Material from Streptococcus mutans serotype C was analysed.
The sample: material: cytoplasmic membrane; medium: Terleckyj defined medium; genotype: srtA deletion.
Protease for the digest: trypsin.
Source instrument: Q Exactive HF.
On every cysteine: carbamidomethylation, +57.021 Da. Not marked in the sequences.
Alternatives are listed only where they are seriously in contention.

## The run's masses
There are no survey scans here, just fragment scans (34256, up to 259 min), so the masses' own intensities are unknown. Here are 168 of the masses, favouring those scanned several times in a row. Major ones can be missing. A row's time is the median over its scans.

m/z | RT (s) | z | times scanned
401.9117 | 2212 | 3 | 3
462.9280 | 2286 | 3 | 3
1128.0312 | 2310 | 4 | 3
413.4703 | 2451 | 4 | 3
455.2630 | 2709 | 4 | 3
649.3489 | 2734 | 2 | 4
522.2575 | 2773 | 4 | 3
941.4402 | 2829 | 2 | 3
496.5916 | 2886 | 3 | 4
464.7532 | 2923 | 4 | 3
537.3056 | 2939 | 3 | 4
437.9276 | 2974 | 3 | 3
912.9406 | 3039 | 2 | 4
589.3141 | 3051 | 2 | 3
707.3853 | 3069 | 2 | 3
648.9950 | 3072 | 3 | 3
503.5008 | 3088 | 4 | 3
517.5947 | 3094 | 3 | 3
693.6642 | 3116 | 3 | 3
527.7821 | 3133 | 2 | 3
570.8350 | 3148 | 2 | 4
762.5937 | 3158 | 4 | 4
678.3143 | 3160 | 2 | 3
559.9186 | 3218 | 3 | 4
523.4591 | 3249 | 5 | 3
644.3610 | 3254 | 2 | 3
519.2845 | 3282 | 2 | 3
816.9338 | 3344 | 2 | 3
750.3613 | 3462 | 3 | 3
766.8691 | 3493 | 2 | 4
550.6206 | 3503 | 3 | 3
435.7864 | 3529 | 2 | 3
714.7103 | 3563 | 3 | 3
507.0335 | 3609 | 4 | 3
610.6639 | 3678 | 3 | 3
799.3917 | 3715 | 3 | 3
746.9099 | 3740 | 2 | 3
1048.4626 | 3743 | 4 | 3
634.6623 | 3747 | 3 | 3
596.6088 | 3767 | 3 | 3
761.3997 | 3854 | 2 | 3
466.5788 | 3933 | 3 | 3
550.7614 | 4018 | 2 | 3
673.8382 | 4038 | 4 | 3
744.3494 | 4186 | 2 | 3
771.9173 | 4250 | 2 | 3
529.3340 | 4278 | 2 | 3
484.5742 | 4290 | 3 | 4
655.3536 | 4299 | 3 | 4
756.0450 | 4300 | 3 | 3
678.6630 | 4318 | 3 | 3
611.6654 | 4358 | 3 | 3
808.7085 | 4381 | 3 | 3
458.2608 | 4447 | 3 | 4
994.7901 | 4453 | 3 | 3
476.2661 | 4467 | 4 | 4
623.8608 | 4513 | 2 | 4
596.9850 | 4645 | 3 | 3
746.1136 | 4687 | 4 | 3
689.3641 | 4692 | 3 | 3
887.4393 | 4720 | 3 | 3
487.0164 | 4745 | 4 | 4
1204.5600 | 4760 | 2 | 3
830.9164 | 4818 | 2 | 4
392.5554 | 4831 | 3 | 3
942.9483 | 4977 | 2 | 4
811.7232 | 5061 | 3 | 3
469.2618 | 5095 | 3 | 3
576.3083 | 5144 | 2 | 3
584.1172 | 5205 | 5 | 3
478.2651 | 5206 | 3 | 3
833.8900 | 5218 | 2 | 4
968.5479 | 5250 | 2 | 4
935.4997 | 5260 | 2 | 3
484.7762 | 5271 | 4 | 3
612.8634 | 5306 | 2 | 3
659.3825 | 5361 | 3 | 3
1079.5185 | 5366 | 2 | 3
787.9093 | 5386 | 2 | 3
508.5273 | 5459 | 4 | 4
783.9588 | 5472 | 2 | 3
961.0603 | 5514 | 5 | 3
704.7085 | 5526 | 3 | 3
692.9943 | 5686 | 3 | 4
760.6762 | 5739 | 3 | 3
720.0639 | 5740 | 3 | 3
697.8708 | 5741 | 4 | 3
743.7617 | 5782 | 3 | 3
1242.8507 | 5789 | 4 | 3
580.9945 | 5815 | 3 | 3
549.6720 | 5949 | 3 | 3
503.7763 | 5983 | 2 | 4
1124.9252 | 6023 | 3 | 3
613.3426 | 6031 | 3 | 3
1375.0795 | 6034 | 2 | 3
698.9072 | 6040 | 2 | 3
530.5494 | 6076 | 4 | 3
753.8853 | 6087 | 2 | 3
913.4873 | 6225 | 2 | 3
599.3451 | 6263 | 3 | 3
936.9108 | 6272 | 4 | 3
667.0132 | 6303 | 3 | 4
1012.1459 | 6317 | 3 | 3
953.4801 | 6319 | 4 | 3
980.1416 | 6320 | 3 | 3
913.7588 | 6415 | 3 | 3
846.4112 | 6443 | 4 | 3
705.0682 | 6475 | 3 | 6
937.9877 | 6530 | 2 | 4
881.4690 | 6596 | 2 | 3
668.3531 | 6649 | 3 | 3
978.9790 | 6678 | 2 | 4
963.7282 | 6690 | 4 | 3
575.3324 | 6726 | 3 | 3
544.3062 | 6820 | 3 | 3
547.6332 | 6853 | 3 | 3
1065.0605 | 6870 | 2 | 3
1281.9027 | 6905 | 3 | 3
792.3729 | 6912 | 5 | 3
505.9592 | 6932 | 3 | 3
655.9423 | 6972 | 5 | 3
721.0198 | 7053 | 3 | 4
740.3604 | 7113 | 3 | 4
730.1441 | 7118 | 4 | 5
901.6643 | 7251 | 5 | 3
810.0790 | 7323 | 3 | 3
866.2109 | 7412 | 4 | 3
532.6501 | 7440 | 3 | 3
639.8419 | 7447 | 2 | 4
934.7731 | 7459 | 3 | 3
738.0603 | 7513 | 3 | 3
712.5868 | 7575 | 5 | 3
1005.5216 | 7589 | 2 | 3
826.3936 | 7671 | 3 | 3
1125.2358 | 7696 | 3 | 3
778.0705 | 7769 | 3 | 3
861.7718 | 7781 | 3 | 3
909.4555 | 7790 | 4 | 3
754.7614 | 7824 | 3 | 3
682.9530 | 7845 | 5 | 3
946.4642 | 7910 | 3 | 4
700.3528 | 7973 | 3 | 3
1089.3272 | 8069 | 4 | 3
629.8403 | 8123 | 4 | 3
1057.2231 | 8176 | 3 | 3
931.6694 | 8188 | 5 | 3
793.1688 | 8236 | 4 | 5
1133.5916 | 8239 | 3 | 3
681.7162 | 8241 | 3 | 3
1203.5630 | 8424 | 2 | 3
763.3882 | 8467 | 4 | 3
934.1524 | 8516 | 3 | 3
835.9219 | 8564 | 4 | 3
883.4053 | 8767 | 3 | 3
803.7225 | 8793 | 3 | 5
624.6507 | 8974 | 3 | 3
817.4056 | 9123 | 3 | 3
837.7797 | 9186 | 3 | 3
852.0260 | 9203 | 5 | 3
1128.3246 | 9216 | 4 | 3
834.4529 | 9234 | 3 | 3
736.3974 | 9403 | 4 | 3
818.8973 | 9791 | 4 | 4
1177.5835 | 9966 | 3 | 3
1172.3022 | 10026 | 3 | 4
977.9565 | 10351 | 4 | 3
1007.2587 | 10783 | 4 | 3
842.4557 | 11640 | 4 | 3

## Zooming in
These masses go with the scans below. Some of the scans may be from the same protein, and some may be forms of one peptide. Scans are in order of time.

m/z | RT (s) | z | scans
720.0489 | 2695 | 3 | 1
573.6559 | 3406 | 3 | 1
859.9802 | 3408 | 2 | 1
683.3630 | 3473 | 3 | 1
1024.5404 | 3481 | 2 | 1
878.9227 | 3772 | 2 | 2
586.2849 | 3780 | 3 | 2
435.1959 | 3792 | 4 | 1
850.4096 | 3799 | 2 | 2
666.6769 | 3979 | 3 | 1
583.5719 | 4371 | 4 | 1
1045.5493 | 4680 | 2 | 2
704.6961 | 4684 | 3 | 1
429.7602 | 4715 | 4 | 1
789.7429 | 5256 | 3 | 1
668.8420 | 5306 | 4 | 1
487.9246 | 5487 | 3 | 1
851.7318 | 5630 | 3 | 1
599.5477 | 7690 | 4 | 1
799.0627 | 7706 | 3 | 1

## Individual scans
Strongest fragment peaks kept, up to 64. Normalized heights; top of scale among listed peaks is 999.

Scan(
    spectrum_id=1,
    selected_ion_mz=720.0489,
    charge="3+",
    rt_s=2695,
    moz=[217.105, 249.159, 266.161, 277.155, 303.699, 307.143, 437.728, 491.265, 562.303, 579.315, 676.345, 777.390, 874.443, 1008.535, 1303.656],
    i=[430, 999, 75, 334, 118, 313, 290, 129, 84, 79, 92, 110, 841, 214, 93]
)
Annotation: 307.14 y2; 491.27 y4; 562.30 y5; 676.35 y6; 777.39 y7; 874.44 y8; 437.73 y8(2+); 1303.66 y13; 277.16 b2; 249.16 a2; 266.16 int HK
Match: YILEAHKTAGSLPTNAALCK
Conf.: 90%
Other candidates: -

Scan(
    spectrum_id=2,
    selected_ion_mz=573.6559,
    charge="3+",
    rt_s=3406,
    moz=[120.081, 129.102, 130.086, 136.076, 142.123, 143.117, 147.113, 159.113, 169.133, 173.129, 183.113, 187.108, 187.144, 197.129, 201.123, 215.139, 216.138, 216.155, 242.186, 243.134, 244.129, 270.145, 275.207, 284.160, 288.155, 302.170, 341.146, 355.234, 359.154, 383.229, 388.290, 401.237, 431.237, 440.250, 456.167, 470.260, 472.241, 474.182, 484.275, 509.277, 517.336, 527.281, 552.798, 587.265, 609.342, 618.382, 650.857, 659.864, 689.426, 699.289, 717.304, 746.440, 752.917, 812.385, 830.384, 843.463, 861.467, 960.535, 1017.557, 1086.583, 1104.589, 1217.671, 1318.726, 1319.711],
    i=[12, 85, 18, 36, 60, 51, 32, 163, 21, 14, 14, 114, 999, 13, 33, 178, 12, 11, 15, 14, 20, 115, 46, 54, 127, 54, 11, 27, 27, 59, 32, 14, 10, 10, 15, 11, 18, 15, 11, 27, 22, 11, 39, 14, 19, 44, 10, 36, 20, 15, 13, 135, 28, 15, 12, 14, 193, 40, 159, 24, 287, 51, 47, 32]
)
Annotation: 147.11 y1; 275.21 y2; 388.29 y3; 517.34 y4; 618.38 y5; 746.44 y7; 861.47 y8; 431.24 y8(2+); 960.54 y9; 1017.56 y10; 509.28 y10(2+); 1104.59 y11; 552.80 y11(2+); 1217.67 y12; 609.34 y12(2+); 1318.73 y13; 659.86 y13(2+); 752.92 y15(2+); 215.14 b2; 302.17 b3; 401.24 b4; 129.10 y1-H2O; 130.09 y1-NH3; 843.46 y8-H2O; 1086.58 y11-H2O; 650.86 y13-H2O(2+); 197.13 b2-H2O; 284.16 b3-H2O; 383.23 b4-H2O; 484.28 b5-H2O; 187.14 a2; 159.11 int SV-CO; 173.13 int IS-CO; 183.11 int IS-H2O; 187.11 int SV; 201.12 int IS; 242.19 int IK; 243.13 int EI; 244.13 int SGV; 270.15 int SVT-H2O; 288.16 int SVT; 359.15 int SGVD
Match: TISVTLSGVDGATEIKK
Conf.: 99%
Other candidates: -

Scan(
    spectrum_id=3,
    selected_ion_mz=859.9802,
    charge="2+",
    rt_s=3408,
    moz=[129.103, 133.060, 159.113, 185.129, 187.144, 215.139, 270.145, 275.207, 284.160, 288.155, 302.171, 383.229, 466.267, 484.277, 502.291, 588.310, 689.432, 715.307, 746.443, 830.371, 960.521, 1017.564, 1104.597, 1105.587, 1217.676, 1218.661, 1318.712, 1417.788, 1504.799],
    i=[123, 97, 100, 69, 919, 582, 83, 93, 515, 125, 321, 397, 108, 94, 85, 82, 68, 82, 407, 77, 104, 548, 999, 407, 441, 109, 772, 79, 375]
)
Same neutral mass as scan 2, at another charge and at about the same time. Recurring here: that scan's b3, y2, y7, y9, y10, y11, y12 and y13.
Annotation: 275.21 y2; 689.43 y6; 746.44 y7; 960.52 y9; 1017.56 y10; 1104.60 y11; 1217.68 y12; 1318.71 y13; 1417.79 y14; 1504.80 y15; 215.14 b2; 302.17 b3; 502.29 b5; 129.10 y1-H2O; 284.16 b3-H2O; 383.23 b4-H2O; 484.28 b5-H2O; 187.14 a2; 270.15 int SVT-H2O; 288.16 int SVT
Match: TISVTLSGVDGATEIKK
Conf.: 99%
Other candidates: -

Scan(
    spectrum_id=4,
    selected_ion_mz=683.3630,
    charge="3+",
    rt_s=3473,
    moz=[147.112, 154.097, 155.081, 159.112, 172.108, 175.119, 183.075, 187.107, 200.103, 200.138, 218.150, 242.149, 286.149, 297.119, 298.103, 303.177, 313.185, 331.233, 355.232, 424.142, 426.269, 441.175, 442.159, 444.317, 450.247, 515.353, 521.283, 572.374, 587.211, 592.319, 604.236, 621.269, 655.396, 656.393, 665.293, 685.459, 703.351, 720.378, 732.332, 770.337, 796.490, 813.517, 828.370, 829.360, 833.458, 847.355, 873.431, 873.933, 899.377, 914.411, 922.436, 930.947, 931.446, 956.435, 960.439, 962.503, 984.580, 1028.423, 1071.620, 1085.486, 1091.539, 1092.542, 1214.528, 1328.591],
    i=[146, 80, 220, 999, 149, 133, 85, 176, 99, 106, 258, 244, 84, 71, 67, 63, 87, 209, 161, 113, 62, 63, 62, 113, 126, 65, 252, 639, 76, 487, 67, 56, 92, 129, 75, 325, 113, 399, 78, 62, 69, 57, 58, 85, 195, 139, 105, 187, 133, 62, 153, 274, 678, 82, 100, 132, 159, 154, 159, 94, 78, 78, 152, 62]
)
Annotation: 147.11 y1; 218.15 y2; 331.23 y3; 444.32 y4; 515.35 y5; 572.37 y6; 685.46 y7; 813.52 y8; 984.58 y10; 1071.62 y11; 200.10 b2; 200.14 y2-H2O; 796.49 y8-NH3; 183.08 b2-NH3; 297.12 b3-H2O; 298.10 b3-NH3; 441.18 b5-H2O; 442.16 b5-NH3; 604.24 b6-H2O; 732.33 b7-H2O; 847.36 b8-NH3; 960.44 b9-NH3; 172.11 a2; 242.15 int IGA; 355.23 int IGAI
Match: QADGSYKNLSGNQIGAIIAK
Conf.: 99%
Other candidates: -

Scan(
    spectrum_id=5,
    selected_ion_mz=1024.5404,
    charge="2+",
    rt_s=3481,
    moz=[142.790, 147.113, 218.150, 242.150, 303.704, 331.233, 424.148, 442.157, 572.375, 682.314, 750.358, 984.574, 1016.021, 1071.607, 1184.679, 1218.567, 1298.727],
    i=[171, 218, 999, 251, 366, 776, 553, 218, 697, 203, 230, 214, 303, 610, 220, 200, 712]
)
Same neutral mass as scan 4, at another charge and at about the same time. Recurring here: that scan's y1, y2, y3, y6, y10 and y11.
Annotation: 147.11 y1; 218.15 y2; 331.23 y3; 572.38 y6; 984.57 y10; 1071.61 y11; 1184.68 y12; 1298.73 y13; 682.31 b13(2+); 442.16 b5-NH3; 1016.02 parent-NH3(2+); 242.15 int QI
Match: QADGSYKNLSGNQIGAIIAK
Conf.: 90%
Other candidates: -

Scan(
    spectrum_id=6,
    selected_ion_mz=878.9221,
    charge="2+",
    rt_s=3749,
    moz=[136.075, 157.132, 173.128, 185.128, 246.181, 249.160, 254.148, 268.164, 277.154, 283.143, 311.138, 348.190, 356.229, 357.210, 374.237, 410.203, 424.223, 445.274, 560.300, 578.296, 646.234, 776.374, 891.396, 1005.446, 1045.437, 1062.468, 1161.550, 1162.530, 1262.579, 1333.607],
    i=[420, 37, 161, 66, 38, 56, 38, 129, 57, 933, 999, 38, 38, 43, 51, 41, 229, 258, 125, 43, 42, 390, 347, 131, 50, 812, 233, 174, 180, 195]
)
Annotation: 246.18 y2; 374.24 y3; 445.27 y4; 560.30 y5; 776.37 y7; 891.40 y8; 1005.45 y9; 1062.47 y10; 1161.55 y11; 1262.58 y12; 1333.61 y13; 311.14 b2; 424.22 b3; 356.23 y3-H2O; 357.21 y3-NH3; 1045.44 y10-NH3; 578.30 b5-H2O; 283.14 a2; 157.13 int IA-CO; 185.13 int IA; 249.16 int YI-CO; 277.15 int YI; 348.19 int YIA; 136.08 imm. Y
Match: FYIATVGNN[Deamidated]SEDAQVK
Conf.: 98%
Other candidates: -

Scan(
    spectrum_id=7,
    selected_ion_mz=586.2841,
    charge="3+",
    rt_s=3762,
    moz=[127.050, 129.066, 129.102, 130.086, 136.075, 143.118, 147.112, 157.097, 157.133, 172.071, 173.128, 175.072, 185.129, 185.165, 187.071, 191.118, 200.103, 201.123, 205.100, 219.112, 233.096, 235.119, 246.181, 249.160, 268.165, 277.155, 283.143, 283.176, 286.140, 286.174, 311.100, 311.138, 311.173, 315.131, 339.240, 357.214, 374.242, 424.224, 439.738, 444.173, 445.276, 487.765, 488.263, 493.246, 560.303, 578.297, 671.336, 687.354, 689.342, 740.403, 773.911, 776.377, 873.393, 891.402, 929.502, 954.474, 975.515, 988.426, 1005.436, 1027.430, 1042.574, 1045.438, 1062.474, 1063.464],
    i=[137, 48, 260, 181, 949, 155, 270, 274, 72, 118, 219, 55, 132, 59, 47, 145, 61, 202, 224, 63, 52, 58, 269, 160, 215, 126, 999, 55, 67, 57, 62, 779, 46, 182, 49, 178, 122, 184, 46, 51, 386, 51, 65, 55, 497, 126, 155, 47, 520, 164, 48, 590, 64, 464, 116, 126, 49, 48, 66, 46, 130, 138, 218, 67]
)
The same neutral mass as scan 6, in a different charge state and at about the same time. The peaks in common include scan 6's y2, y3, y4, y5, y7, y8, y9 and y10.
Annotation: 147.11 y1; 246.18 y2; 374.24 y3; 445.28 y4; 560.30 y5; 689.34 y6; 776.38 y7; 891.40 y8; 1005.44 y9; 1062.47 y10; 311.14 b2; 424.22 b3; 129.10 y1-H2O; 130.09 y1-NH3; 357.21 y3-NH3; 671.34 y6-H2O; 873.39 y8-H2O; 988.43 y9-NH3; 1045.44 y10-NH3; 578.30 b5-H2O; 283.14 a2; 157.10 int VG; 157.13 int IA-CO; 172.07 int GN; 173.13 int TV-CO; 185.13 int IA; 187.07 int DA; 200.10 int AQ; 201.12 int TV; 249.16 int YI-CO; 268.17 int IAT-H2O; 277.16 int YI; 286.17 int IAT; 315.13 int DAQ; 444.17 int EDAQ; 136.08 imm. Y
Match: FYIATVGNN[Deamidated]SEDAQVK
Conf.: 95%
Other candidates: -

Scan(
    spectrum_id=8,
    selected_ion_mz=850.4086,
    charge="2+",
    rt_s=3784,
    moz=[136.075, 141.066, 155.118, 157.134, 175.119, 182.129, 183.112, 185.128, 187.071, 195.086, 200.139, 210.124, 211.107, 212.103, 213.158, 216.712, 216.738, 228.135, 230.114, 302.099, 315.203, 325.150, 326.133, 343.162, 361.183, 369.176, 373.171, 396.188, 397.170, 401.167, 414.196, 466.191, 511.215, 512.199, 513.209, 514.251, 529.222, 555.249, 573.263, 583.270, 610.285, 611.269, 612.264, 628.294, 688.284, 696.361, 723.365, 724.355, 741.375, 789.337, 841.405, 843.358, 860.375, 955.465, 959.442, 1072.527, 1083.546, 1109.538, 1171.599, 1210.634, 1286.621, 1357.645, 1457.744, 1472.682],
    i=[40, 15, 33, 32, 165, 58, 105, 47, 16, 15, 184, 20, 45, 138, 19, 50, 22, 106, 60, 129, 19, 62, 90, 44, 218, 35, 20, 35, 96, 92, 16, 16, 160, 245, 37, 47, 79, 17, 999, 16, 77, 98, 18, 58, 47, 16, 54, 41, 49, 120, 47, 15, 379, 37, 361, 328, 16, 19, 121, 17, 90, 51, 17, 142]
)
Annotation: 175.12 y1; 361.18 y3; 573.26 y5; 688.28 y6; 789.34 y7; 860.38 y8; 959.44 y9; 1072.53 y10; 1171.60 y11; 1286.62 y12; 1357.65 y13; 1472.68 y14; 228.14 b2; 343.16 b3; 414.20 b4; 529.22 b5; 628.29 b6; 741.38 b7; 555.25 y5-H2O; 843.36 y8-NH3; 210.12 b2-H2O; 211.11 b2-NH3; 325.15 b3-H2O; 326.13 b3-NH3; 396.19 b4-H2O; 397.17 b4-NH3; 511.22 b5-H2O; 512.20 b5-NH3; 610.29 b6-H2O; 611.27 b6-NH3; 723.37 b7-H2O; 724.36 b7-NH3; 1109.54 b11-H2O; 200.14 a2; 841.41 parent-H2O(2+); 187.07 int DA; 213.16 int VL; 302.10 int DAD; 401.17 int VDAD
Match: QVDADVLVATDPDADR
Conf.: 99%
Other candidates: -

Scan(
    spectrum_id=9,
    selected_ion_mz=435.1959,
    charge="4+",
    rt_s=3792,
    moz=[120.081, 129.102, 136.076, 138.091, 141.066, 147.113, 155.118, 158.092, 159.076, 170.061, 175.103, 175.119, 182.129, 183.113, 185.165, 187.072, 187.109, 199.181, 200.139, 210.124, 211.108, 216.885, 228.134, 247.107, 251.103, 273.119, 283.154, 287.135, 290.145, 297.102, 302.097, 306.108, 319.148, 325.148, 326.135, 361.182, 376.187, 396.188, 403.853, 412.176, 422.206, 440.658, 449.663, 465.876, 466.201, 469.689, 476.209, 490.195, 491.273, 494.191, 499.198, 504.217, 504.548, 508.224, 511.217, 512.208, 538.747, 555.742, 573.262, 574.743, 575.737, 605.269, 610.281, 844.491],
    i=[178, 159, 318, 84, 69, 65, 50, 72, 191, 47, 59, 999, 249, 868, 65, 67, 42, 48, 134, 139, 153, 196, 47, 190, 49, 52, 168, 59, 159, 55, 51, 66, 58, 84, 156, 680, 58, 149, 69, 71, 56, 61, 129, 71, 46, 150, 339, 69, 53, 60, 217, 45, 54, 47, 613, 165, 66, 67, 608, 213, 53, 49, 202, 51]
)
Against scan 8, this peptide measures about 37.95 Da heavier. The peaks in common include scan 8's b2, y1, y3 and y5.
Annotation: 175.12 y1; 290.15 y2; 361.18 y3; 476.21 y4; 573.26 y5; 287.14 y5(2+); 449.66 y8(2+); 499.20 y9(2+); 555.74 y10(2+); 605.27 y11(2+); 228.13 b2; 158.09 y1-NH3; 273.12 y2-NH3; 440.66 y8-H2O(2+); 490.20 y9-H2O(2+); 210.12 b2-H2O; 211.11 b2-NH3; 325.15 b3-H2O; 326.14 b3-NH3; 396.19 b4-H2O; 511.22 b5-H2O; 610.28 b6-H2O; 200.14 a2; 159.08 int DA-CO; 187.07 int DA; 302.10 int DAD
Match: QVDADVLVATDPDADR, carrying a calcium ion in place of two protons (+37.947 Da) at an undetermined site
Conf.: 90%
Other candidates: -

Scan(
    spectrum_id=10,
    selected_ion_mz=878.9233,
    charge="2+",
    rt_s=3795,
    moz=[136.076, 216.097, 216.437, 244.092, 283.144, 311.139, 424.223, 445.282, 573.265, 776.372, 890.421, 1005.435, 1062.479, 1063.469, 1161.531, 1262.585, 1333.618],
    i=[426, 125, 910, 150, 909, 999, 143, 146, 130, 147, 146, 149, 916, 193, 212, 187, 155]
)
Same neutral mass as scan 7, in a different charge state. A modification may sit on another residue here, which would move the fragments between the two sites. The peaks in common include that scan's b2, b3, y4, y7, y9 and y10.
Annotation: 445.28 y4; 776.37 y7; 890.42 y8; 1005.44 y9; 1062.48 y10; 1161.53 y11; 1262.59 y12; 1333.62 y13; 311.14 b2; 424.22 b3; 283.14 a2; 136.08 imm. Y
Match: FYIATVGN[Deamidated]NSEDAQVK
Conf.: 90%
Other candidates: FYIATVGNN[Deamidated]SEDAQVK 10%

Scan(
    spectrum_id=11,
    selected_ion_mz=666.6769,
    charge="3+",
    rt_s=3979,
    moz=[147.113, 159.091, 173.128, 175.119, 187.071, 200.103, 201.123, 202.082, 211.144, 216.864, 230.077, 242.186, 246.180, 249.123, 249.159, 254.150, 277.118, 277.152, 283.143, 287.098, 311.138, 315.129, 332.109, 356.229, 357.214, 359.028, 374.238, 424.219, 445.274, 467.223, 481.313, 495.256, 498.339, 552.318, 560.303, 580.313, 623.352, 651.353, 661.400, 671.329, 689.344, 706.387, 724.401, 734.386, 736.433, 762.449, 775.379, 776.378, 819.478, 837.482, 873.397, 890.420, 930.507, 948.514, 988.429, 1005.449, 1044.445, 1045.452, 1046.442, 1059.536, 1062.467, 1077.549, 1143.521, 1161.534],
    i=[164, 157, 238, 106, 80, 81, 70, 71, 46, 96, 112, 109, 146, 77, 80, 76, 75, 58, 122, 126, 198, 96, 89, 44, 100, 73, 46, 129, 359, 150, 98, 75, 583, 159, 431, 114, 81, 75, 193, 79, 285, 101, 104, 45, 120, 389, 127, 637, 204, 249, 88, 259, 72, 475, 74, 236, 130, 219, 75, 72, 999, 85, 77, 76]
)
Compared with scan 10, the neutral mass is about 241.18 Da heavier. Recurring here: that scan's y4, y7, y8, y9, y10 and y11. Shifted by that mass: that scan's b2 to 552.32 (b4 here).
Annotation: 147.11 y1; 246.18 y2; 374.24 y3; 445.27 y4; 560.30 y5; 689.34 y6; 776.38 y7; 890.42 y8; 1005.45 y9; 1062.47 y10; 1161.53 y11; 242.19 b2; 552.32 b4; 736.43 b6; 837.48 b7; 356.23 y3-H2O; 357.21 y3-NH3; 671.33 y6-H2O; 873.40 y8-NH3; 988.43 y9-NH3; 1044.45 y10-H2O; 1045.45 y10-NH3; 1143.52 y11-H2O; 819.48 b7-H2O; 173.13 int TV-CO; 187.07 int DA; 200.10 int AQ; 201.12 int TV; 202.08 int NS; 230.08 int N[Deamidated]N; 249.16 int YI-CO; 277.15 int YI; 283.14 int FY-CO; 287.10 int GN[Deamidated]N; 311.14 int FY; 315.13 int DAQ; 332.11 int SED; 424.22 int FYI; 495.26 int FYIA
Match: IKFYIATVGN[Deamidated]NSEDAQVK
Conf.: 90%
Other candidates: IKFYIATVGNN[Deamidated]SEDAQVK 5%

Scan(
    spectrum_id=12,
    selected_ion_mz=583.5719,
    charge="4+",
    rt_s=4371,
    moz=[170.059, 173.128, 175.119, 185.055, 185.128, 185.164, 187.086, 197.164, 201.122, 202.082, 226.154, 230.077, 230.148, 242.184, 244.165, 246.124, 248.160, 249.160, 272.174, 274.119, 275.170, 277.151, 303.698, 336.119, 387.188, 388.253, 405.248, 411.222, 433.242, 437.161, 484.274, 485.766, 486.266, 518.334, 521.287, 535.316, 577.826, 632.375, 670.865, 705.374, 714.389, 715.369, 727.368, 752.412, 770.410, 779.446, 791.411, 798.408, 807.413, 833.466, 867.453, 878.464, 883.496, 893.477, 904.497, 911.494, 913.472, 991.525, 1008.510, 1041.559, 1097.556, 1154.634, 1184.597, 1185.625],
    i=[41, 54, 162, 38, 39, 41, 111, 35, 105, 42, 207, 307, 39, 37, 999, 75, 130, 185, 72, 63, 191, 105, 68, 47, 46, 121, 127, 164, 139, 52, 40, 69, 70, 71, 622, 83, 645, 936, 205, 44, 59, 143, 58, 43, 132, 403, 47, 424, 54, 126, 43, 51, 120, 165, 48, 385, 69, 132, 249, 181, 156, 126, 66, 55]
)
Annotation: 244.17 y2; 715.37 y7; 485.77 y9(2+); 1041.56 y10; 521.29 y10(2+); 1154.63 y11; 577.83 y11(2+); 670.87 y12(2+); 714.39 y13(2+); 807.41 y15(2+); 242.18 b2; 405.25 b3; 518.33 b4; 833.47 b7; 904.50 b8; 991.53 b9; 226.15 y2-H2O; 705.37 y13-H2O(2+); 798.41 y15-H2O(2+); 387.19 int LSDA; 486.27 y9(2+) 13C
Match: LKYILSDASWIAVRPSGTEPK
Conf.: 99%
Other candidates: -

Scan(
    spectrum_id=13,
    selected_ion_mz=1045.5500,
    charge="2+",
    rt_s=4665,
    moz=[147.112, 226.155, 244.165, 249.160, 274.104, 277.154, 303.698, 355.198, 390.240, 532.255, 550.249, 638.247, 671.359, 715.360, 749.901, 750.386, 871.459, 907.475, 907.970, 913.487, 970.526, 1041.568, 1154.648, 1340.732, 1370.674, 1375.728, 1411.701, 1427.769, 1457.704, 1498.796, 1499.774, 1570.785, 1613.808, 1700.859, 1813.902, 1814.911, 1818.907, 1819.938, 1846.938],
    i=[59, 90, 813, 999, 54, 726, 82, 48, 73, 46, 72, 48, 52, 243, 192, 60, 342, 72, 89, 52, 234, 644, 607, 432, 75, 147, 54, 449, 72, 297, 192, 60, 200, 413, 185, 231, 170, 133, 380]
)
Against scan 12, the neutral mass is about 241.17 Da lighter. The peaks in common include that scan's y2, y7, y10 and y11. Moved by the same mass: scan 12's b4 to 277.15 (b2 here).
Annotation: 147.11 y1; 244.17 y2; 715.36 y7; 871.46 y8; 970.53 y9; 1041.57 y10; 1154.65 y11; 1340.73 y12; 1427.77 y13; 1498.80 y14; 749.90 y14(2+); 1613.81 y15; 1700.86 y16; 907.48 y17(2+); 277.15 b2; 390.24 b3; 1375.73 b12; 1846.94 b17; 226.16 y2-H2O; 355.20 y3-H2O; 249.16 a2; 274.10 int SDA; 907.97 y17(2+) 13C
Match: YILSDASWIAVRPSGTEPK
Conf.: 99%
Other candidates: -

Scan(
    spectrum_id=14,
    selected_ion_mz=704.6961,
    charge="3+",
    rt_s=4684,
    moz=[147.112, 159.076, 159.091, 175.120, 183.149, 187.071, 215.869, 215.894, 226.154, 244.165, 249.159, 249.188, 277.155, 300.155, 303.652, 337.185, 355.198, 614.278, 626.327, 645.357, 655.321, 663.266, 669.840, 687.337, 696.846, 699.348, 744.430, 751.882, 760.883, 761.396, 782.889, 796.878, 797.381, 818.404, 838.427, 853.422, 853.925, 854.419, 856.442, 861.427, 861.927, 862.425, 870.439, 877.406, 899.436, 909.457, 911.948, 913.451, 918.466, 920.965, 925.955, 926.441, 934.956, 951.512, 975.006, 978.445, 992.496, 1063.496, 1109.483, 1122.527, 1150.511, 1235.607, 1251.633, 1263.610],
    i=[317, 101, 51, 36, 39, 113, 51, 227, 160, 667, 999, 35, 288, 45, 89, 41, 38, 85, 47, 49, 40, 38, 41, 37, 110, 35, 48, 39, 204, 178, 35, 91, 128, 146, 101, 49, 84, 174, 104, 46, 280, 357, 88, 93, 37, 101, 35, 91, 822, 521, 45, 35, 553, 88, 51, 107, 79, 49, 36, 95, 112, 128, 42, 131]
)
Annotation: 147.11 y1; 244.17 y2; 992.50 y9; 760.88 y14(2+); 818.40 y15(2+); 861.93 y16(2+); 918.47 y17(2+); 975.01 y18(2+); 277.16 b2; 934.96 b17(2+); 226.15 y2-H2O; 751.88 y14-H2O(2+); 909.46 y17-H2O(2+); 925.96 b17-H2O(2+); 926.44 b17-NH3(2+); 249.16 a2; 159.08 int AS; 187.07 int DA; 159.09 imm. W; 862.43 y16(2+) 13C
Match: YILSDASWIAVRPSGTEPK plus a sodium ion in place of a proton (+21.982 Da), site not determined
Conf.: 40%
Other candidates: -

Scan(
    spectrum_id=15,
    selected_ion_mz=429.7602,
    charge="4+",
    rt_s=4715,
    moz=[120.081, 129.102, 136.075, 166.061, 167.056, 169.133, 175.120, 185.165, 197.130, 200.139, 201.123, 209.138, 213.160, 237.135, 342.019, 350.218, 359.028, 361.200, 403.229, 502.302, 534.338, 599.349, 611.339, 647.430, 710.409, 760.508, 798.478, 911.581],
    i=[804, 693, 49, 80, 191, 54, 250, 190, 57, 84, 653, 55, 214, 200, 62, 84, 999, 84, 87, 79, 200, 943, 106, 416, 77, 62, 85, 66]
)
Annotation: 175.12 y1; 403.23 y3; 502.30 y4; 599.35 y5; 798.48 y7; 911.58 y8; 534.34 y14(3+); 710.41 y6-NH3; 201.12 a2; 350.22 int LVH
Match: DLVHLVQLAKPVVER
Conf.: 99%
Other candidates: -

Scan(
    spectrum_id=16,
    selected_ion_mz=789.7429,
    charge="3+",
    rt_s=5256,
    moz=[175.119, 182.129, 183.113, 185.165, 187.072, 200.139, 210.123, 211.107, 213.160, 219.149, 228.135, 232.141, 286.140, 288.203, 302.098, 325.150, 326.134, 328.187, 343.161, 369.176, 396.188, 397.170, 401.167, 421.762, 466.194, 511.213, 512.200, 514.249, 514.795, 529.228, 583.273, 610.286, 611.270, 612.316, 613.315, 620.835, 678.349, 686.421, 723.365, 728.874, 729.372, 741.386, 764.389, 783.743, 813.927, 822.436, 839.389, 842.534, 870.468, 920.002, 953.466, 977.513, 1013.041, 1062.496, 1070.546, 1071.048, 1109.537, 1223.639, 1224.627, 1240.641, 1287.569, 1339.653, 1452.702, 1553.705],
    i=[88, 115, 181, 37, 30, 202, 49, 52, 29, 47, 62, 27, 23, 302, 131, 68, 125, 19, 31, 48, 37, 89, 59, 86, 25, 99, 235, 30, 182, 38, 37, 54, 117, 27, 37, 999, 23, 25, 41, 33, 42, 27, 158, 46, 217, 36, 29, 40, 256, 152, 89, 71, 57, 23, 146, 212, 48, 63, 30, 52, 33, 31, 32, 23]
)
Relative to scan 8, the neutral mass is about 667.40 Da heavier. Shared peaks include scan 8's b2, b3, b5, b7 and y1.
Annotation: 175.12 y1; 288.20 y2; 686.42 y6; 421.76 y7(2+); 514.80 y9(2+); 620.84 y11(2+); 678.35 y12(2+); 728.87 y13(2+); 764.39 y14(2+); 813.93 y15(2+); 870.47 y16(2+); 920.00 y17(2+); 977.51 y18(2+); 1013.04 y19(2+); 1070.55 y20(2+); 228.14 b2; 343.16 b3; 529.23 b5; 741.39 b7; 1339.65 b13; 1223.64 y11-NH3; 612.32 y11-NH3(2+); 210.12 b2-H2O; 211.11 b2-NH3; 325.15 b3-H2O; 326.13 b3-NH3; 396.19 b4-H2O; 397.17 b4-NH3; 511.21 b5-H2O; 512.20 b5-NH3; 610.29 b6-H2O; 611.27 b6-NH3; 723.37 b7-H2O; 822.44 b8-H2O; 1109.54 b11-H2O; 200.14 a2; 783.74 parent-H2O(3+); 185.17 int VL-CO; 187.07 int DA; 213.16 int VL; 286.14 int VDA; 302.10 int DAD; 328.19 int DVL; 401.17 int VDAD; 729.37 y13(2+) 13C; 1071.05 y20(2+) 13C
Match: QVDADVLVATDPDADRLGVEIR
Conf.: 99%
Other candidates: -

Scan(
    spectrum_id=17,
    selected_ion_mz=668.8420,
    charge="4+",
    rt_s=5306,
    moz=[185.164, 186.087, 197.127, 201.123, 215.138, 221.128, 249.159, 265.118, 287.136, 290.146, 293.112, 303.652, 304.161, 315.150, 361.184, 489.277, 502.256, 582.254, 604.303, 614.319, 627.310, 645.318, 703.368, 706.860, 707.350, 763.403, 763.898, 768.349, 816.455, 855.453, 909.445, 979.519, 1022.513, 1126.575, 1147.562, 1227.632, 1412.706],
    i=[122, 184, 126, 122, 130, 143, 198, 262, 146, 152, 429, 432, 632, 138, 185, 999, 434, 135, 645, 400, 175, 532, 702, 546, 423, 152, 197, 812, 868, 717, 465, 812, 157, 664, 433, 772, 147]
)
Annotation: 304.16 y2; 361.18 y3; 489.28 y4; 604.30 y5; 703.37 y6; 816.46 y7; 979.52 y8; 1126.58 y9; 1227.63 y10; 614.32 y10(2+); 1412.71 y12; 706.86 y12(2+); 763.40 y13(2+); 909.45 y15(2+); 645.32 b6; 855.45 b8; 1147.56 b10; 287.14 y2-NH3; 627.31 b6-H2O; 186.09 int GQ; 265.12 int YE-CO; 293.11 int YE; 763.90 y13(2+) 13C
Match: AKETQSPIYELGQTFYLVDKGER
Conf.: 99%
Other candidates: -

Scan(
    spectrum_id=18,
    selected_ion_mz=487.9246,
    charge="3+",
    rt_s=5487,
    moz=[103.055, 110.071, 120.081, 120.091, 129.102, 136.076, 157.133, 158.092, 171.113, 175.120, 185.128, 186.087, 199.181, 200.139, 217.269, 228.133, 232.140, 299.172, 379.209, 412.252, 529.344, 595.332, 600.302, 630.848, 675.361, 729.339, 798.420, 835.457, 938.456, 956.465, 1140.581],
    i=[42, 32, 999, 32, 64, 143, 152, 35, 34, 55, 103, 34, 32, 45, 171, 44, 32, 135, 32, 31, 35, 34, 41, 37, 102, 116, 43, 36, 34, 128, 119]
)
Annotation: 185.13 b2; 299.17 b3; 412.25 b4; 1140.58 b10; 157.13 a2; 158.09 int AN-CO; 186.09 int AN; 200.14 int NI-CO; 228.13 int NI; 120.08 imm. F
Match: IANIEKEINDFVG
Conf.: 90%
Other candidates: -

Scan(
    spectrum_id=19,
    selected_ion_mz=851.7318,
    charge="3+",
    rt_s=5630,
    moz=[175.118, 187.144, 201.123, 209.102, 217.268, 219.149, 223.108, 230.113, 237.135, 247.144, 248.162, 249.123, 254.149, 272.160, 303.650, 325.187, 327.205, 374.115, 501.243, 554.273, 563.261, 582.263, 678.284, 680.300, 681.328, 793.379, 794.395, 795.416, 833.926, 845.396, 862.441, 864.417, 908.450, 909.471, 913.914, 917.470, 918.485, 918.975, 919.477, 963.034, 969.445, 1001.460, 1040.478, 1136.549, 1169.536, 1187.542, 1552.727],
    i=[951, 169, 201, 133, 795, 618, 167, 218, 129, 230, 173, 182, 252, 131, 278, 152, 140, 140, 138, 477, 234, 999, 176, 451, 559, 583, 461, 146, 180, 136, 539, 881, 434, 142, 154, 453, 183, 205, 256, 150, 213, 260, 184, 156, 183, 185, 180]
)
Annotation: no assignments
Match: unassigned

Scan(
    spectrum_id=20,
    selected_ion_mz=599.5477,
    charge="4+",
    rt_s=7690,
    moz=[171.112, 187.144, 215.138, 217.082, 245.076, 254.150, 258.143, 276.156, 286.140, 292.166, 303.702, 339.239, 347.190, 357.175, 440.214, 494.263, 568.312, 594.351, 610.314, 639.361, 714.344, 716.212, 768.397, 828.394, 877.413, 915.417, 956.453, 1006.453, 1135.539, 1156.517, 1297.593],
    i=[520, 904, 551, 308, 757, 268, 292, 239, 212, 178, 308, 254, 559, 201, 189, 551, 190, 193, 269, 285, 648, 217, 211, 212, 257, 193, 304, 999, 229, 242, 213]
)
Annotation: 276.16 y2; 347.19 y3; 494.26 y4; 714.34 y6; 877.41 y7; 1006.45 y8; 1297.59 y10; 171.11 b2; 258.14 y2-H2O; 254.15 b3-H2O; 610.31 b7-H2O; 187.14 int LT-CO; 215.14 int LT; 217.08 int DE-CO; 245.08 int DE; 286.14 int DGI; 292.17 int YK; 357.18 int LADG
Match: GLTLADGIDEIYKEYGYFAEK
Conf.: 90%
Other candidates: -

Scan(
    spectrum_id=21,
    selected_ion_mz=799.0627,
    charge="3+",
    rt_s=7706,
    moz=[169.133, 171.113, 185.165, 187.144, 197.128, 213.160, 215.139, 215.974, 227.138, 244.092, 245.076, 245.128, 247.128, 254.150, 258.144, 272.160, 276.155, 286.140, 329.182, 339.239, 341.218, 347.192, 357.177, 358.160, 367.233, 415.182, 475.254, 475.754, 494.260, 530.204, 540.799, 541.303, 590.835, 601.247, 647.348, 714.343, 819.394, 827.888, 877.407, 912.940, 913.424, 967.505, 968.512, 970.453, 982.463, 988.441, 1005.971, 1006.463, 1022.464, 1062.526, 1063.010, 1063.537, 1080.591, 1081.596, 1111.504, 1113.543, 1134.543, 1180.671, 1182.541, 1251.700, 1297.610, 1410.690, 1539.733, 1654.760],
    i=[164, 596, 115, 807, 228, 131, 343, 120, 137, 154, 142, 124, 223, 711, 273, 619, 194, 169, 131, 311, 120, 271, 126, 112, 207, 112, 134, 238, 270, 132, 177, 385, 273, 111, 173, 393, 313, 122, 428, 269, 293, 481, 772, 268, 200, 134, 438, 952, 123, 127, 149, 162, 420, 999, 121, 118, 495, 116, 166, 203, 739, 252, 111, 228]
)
Same neutral mass as scan 20, at another charge and at about the same time. Recurring here: scan 20's b2, y2, y3, y4, y6, y7 and y10.
Annotation: 276.16 y2; 347.19 y3; 494.26 y4; 714.34 y6; 877.41 y7; 1134.54 y9; 1297.61 y10; 1410.69 y11; 1539.73 y12; 1654.76 y13; 827.89 y13(2+); 912.94 y15(2+); 970.45 y16(2+); 1005.97 y17(2+); 171.11 b2; 272.16 b3; 258.14 y2-H2O; 329.18 y3-H2O; 988.44 y8-H2O; 254.15 b3-H2O; 367.23 b4-H2O; 187.14 int LT-CO; 197.13 int LT-H2O; 215.14 int LT; 244.09 int ADG; 245.08 int DE; 286.14 int DGI; 357.18 int LADG; 358.16 int IDE; 415.18 int GIDE
Match: GLTLADGIDEIYKEYGYFAEK
Conf.: 99%
Other candidates: -

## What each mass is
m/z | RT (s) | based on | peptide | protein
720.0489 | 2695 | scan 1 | YILEAHKTAGSLPTNAALCK | Phosphoglucomutase (A0AAX1K4R5)
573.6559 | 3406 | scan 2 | TISVTLSGVDGATEIKK | Phosphoglucomutase (A0AAX1K4R5)
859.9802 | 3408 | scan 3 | TISVTLSGVDGATEIKK | Phosphoglucomutase (A0AAX1K4R5)
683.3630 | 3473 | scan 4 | QADGSYKNLSGNQIGAIIAK | Phosphoglucomutase (A0AAX1K4R5)
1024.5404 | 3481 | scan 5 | QADGSYKNLSGNQIGAIIAK | Phosphoglucomutase (A0AAX1K4R5)
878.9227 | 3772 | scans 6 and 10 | FYIATVGNN[Deamidated]SEDAQVK | Phosphoglucomutase (A0AAX1K4R5)
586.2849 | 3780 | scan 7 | FYIATVGNN[Deamidated]SEDAQVK | Phosphoglucomutase (A0AAX1K4R5)
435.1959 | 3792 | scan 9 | QVDADVLVATDPDADR, carrying a calcium ion in place of two protons (+37.947 Da) at an undetermined site | Phosphoglucomutase (A0AAX1K4R5)
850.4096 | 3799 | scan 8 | QVDADVLVATDPDADR | Phosphoglucomutase (A0AAX1K4R5)
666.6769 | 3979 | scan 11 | IKFYIATVGN[Deamidated]NSEDAQVK (site uncertain) | Phosphoglucomutase (A0AAX1K4R5)
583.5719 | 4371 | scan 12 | LKYILSDASWIAVRPSGTEPK | Phosphoglucomutase (A0AAX1K4R5)
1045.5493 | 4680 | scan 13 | YILSDASWIAVRPSGTEPK | Phosphoglucomutase (A0AAX1K4R5)
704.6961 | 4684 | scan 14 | YILSDASWIAVRPSGTEPK + a sodium ion in place of a proton (+21.982 Da) (site open) (only a guess) | Phosphoglucomutase (A0AAX1K4R5), if the peptide is right
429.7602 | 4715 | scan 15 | DLVHLVQLAKPVVER | tetrahydrofolate synthase (A0AAX1K4V4)
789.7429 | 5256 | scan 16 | QVDADVLVATDPDADRLGVEIR | Phosphoglucomutase (A0AAX1K4R5)
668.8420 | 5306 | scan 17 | AKETQSPIYELGQTFYLVDKGER | tetrahydrofolate synthase (A0AAX1K4V4)
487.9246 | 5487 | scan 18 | IANIEKEINDFVG | Phosphoglucomutase (A0AAX1K4R5)
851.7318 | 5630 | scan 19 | unassigned | -
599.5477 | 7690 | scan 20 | GLTLADGIDEIYKEYGYFAEK | Phosphoglucomutase (A0AAX1K4R5)
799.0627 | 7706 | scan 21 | GLTLADGIDEIYKEYGYFAEK | Phosphoglucomutase (A0AAX1K4R5)

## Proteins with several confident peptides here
- Scans 1, 2, 3, 4, 5, 6, 7, 8, 9, 10, 11, 12, 13, 16, 18, 20 and 21: 11 peptides of Phosphoglucomutase (IGS65_002860, A0AAX1K4R5). These scans cover residues 293-354, 437-474 and 520-571 of its 571 residues. Scan 14 may belong here too.
- Scans 15 and 17: 2 peptides of tetrahydrofolate synthase (IGS65_003380, A0AAX1K4V4). These scans cover residues 94-108 and 213-235 of its 429 residues.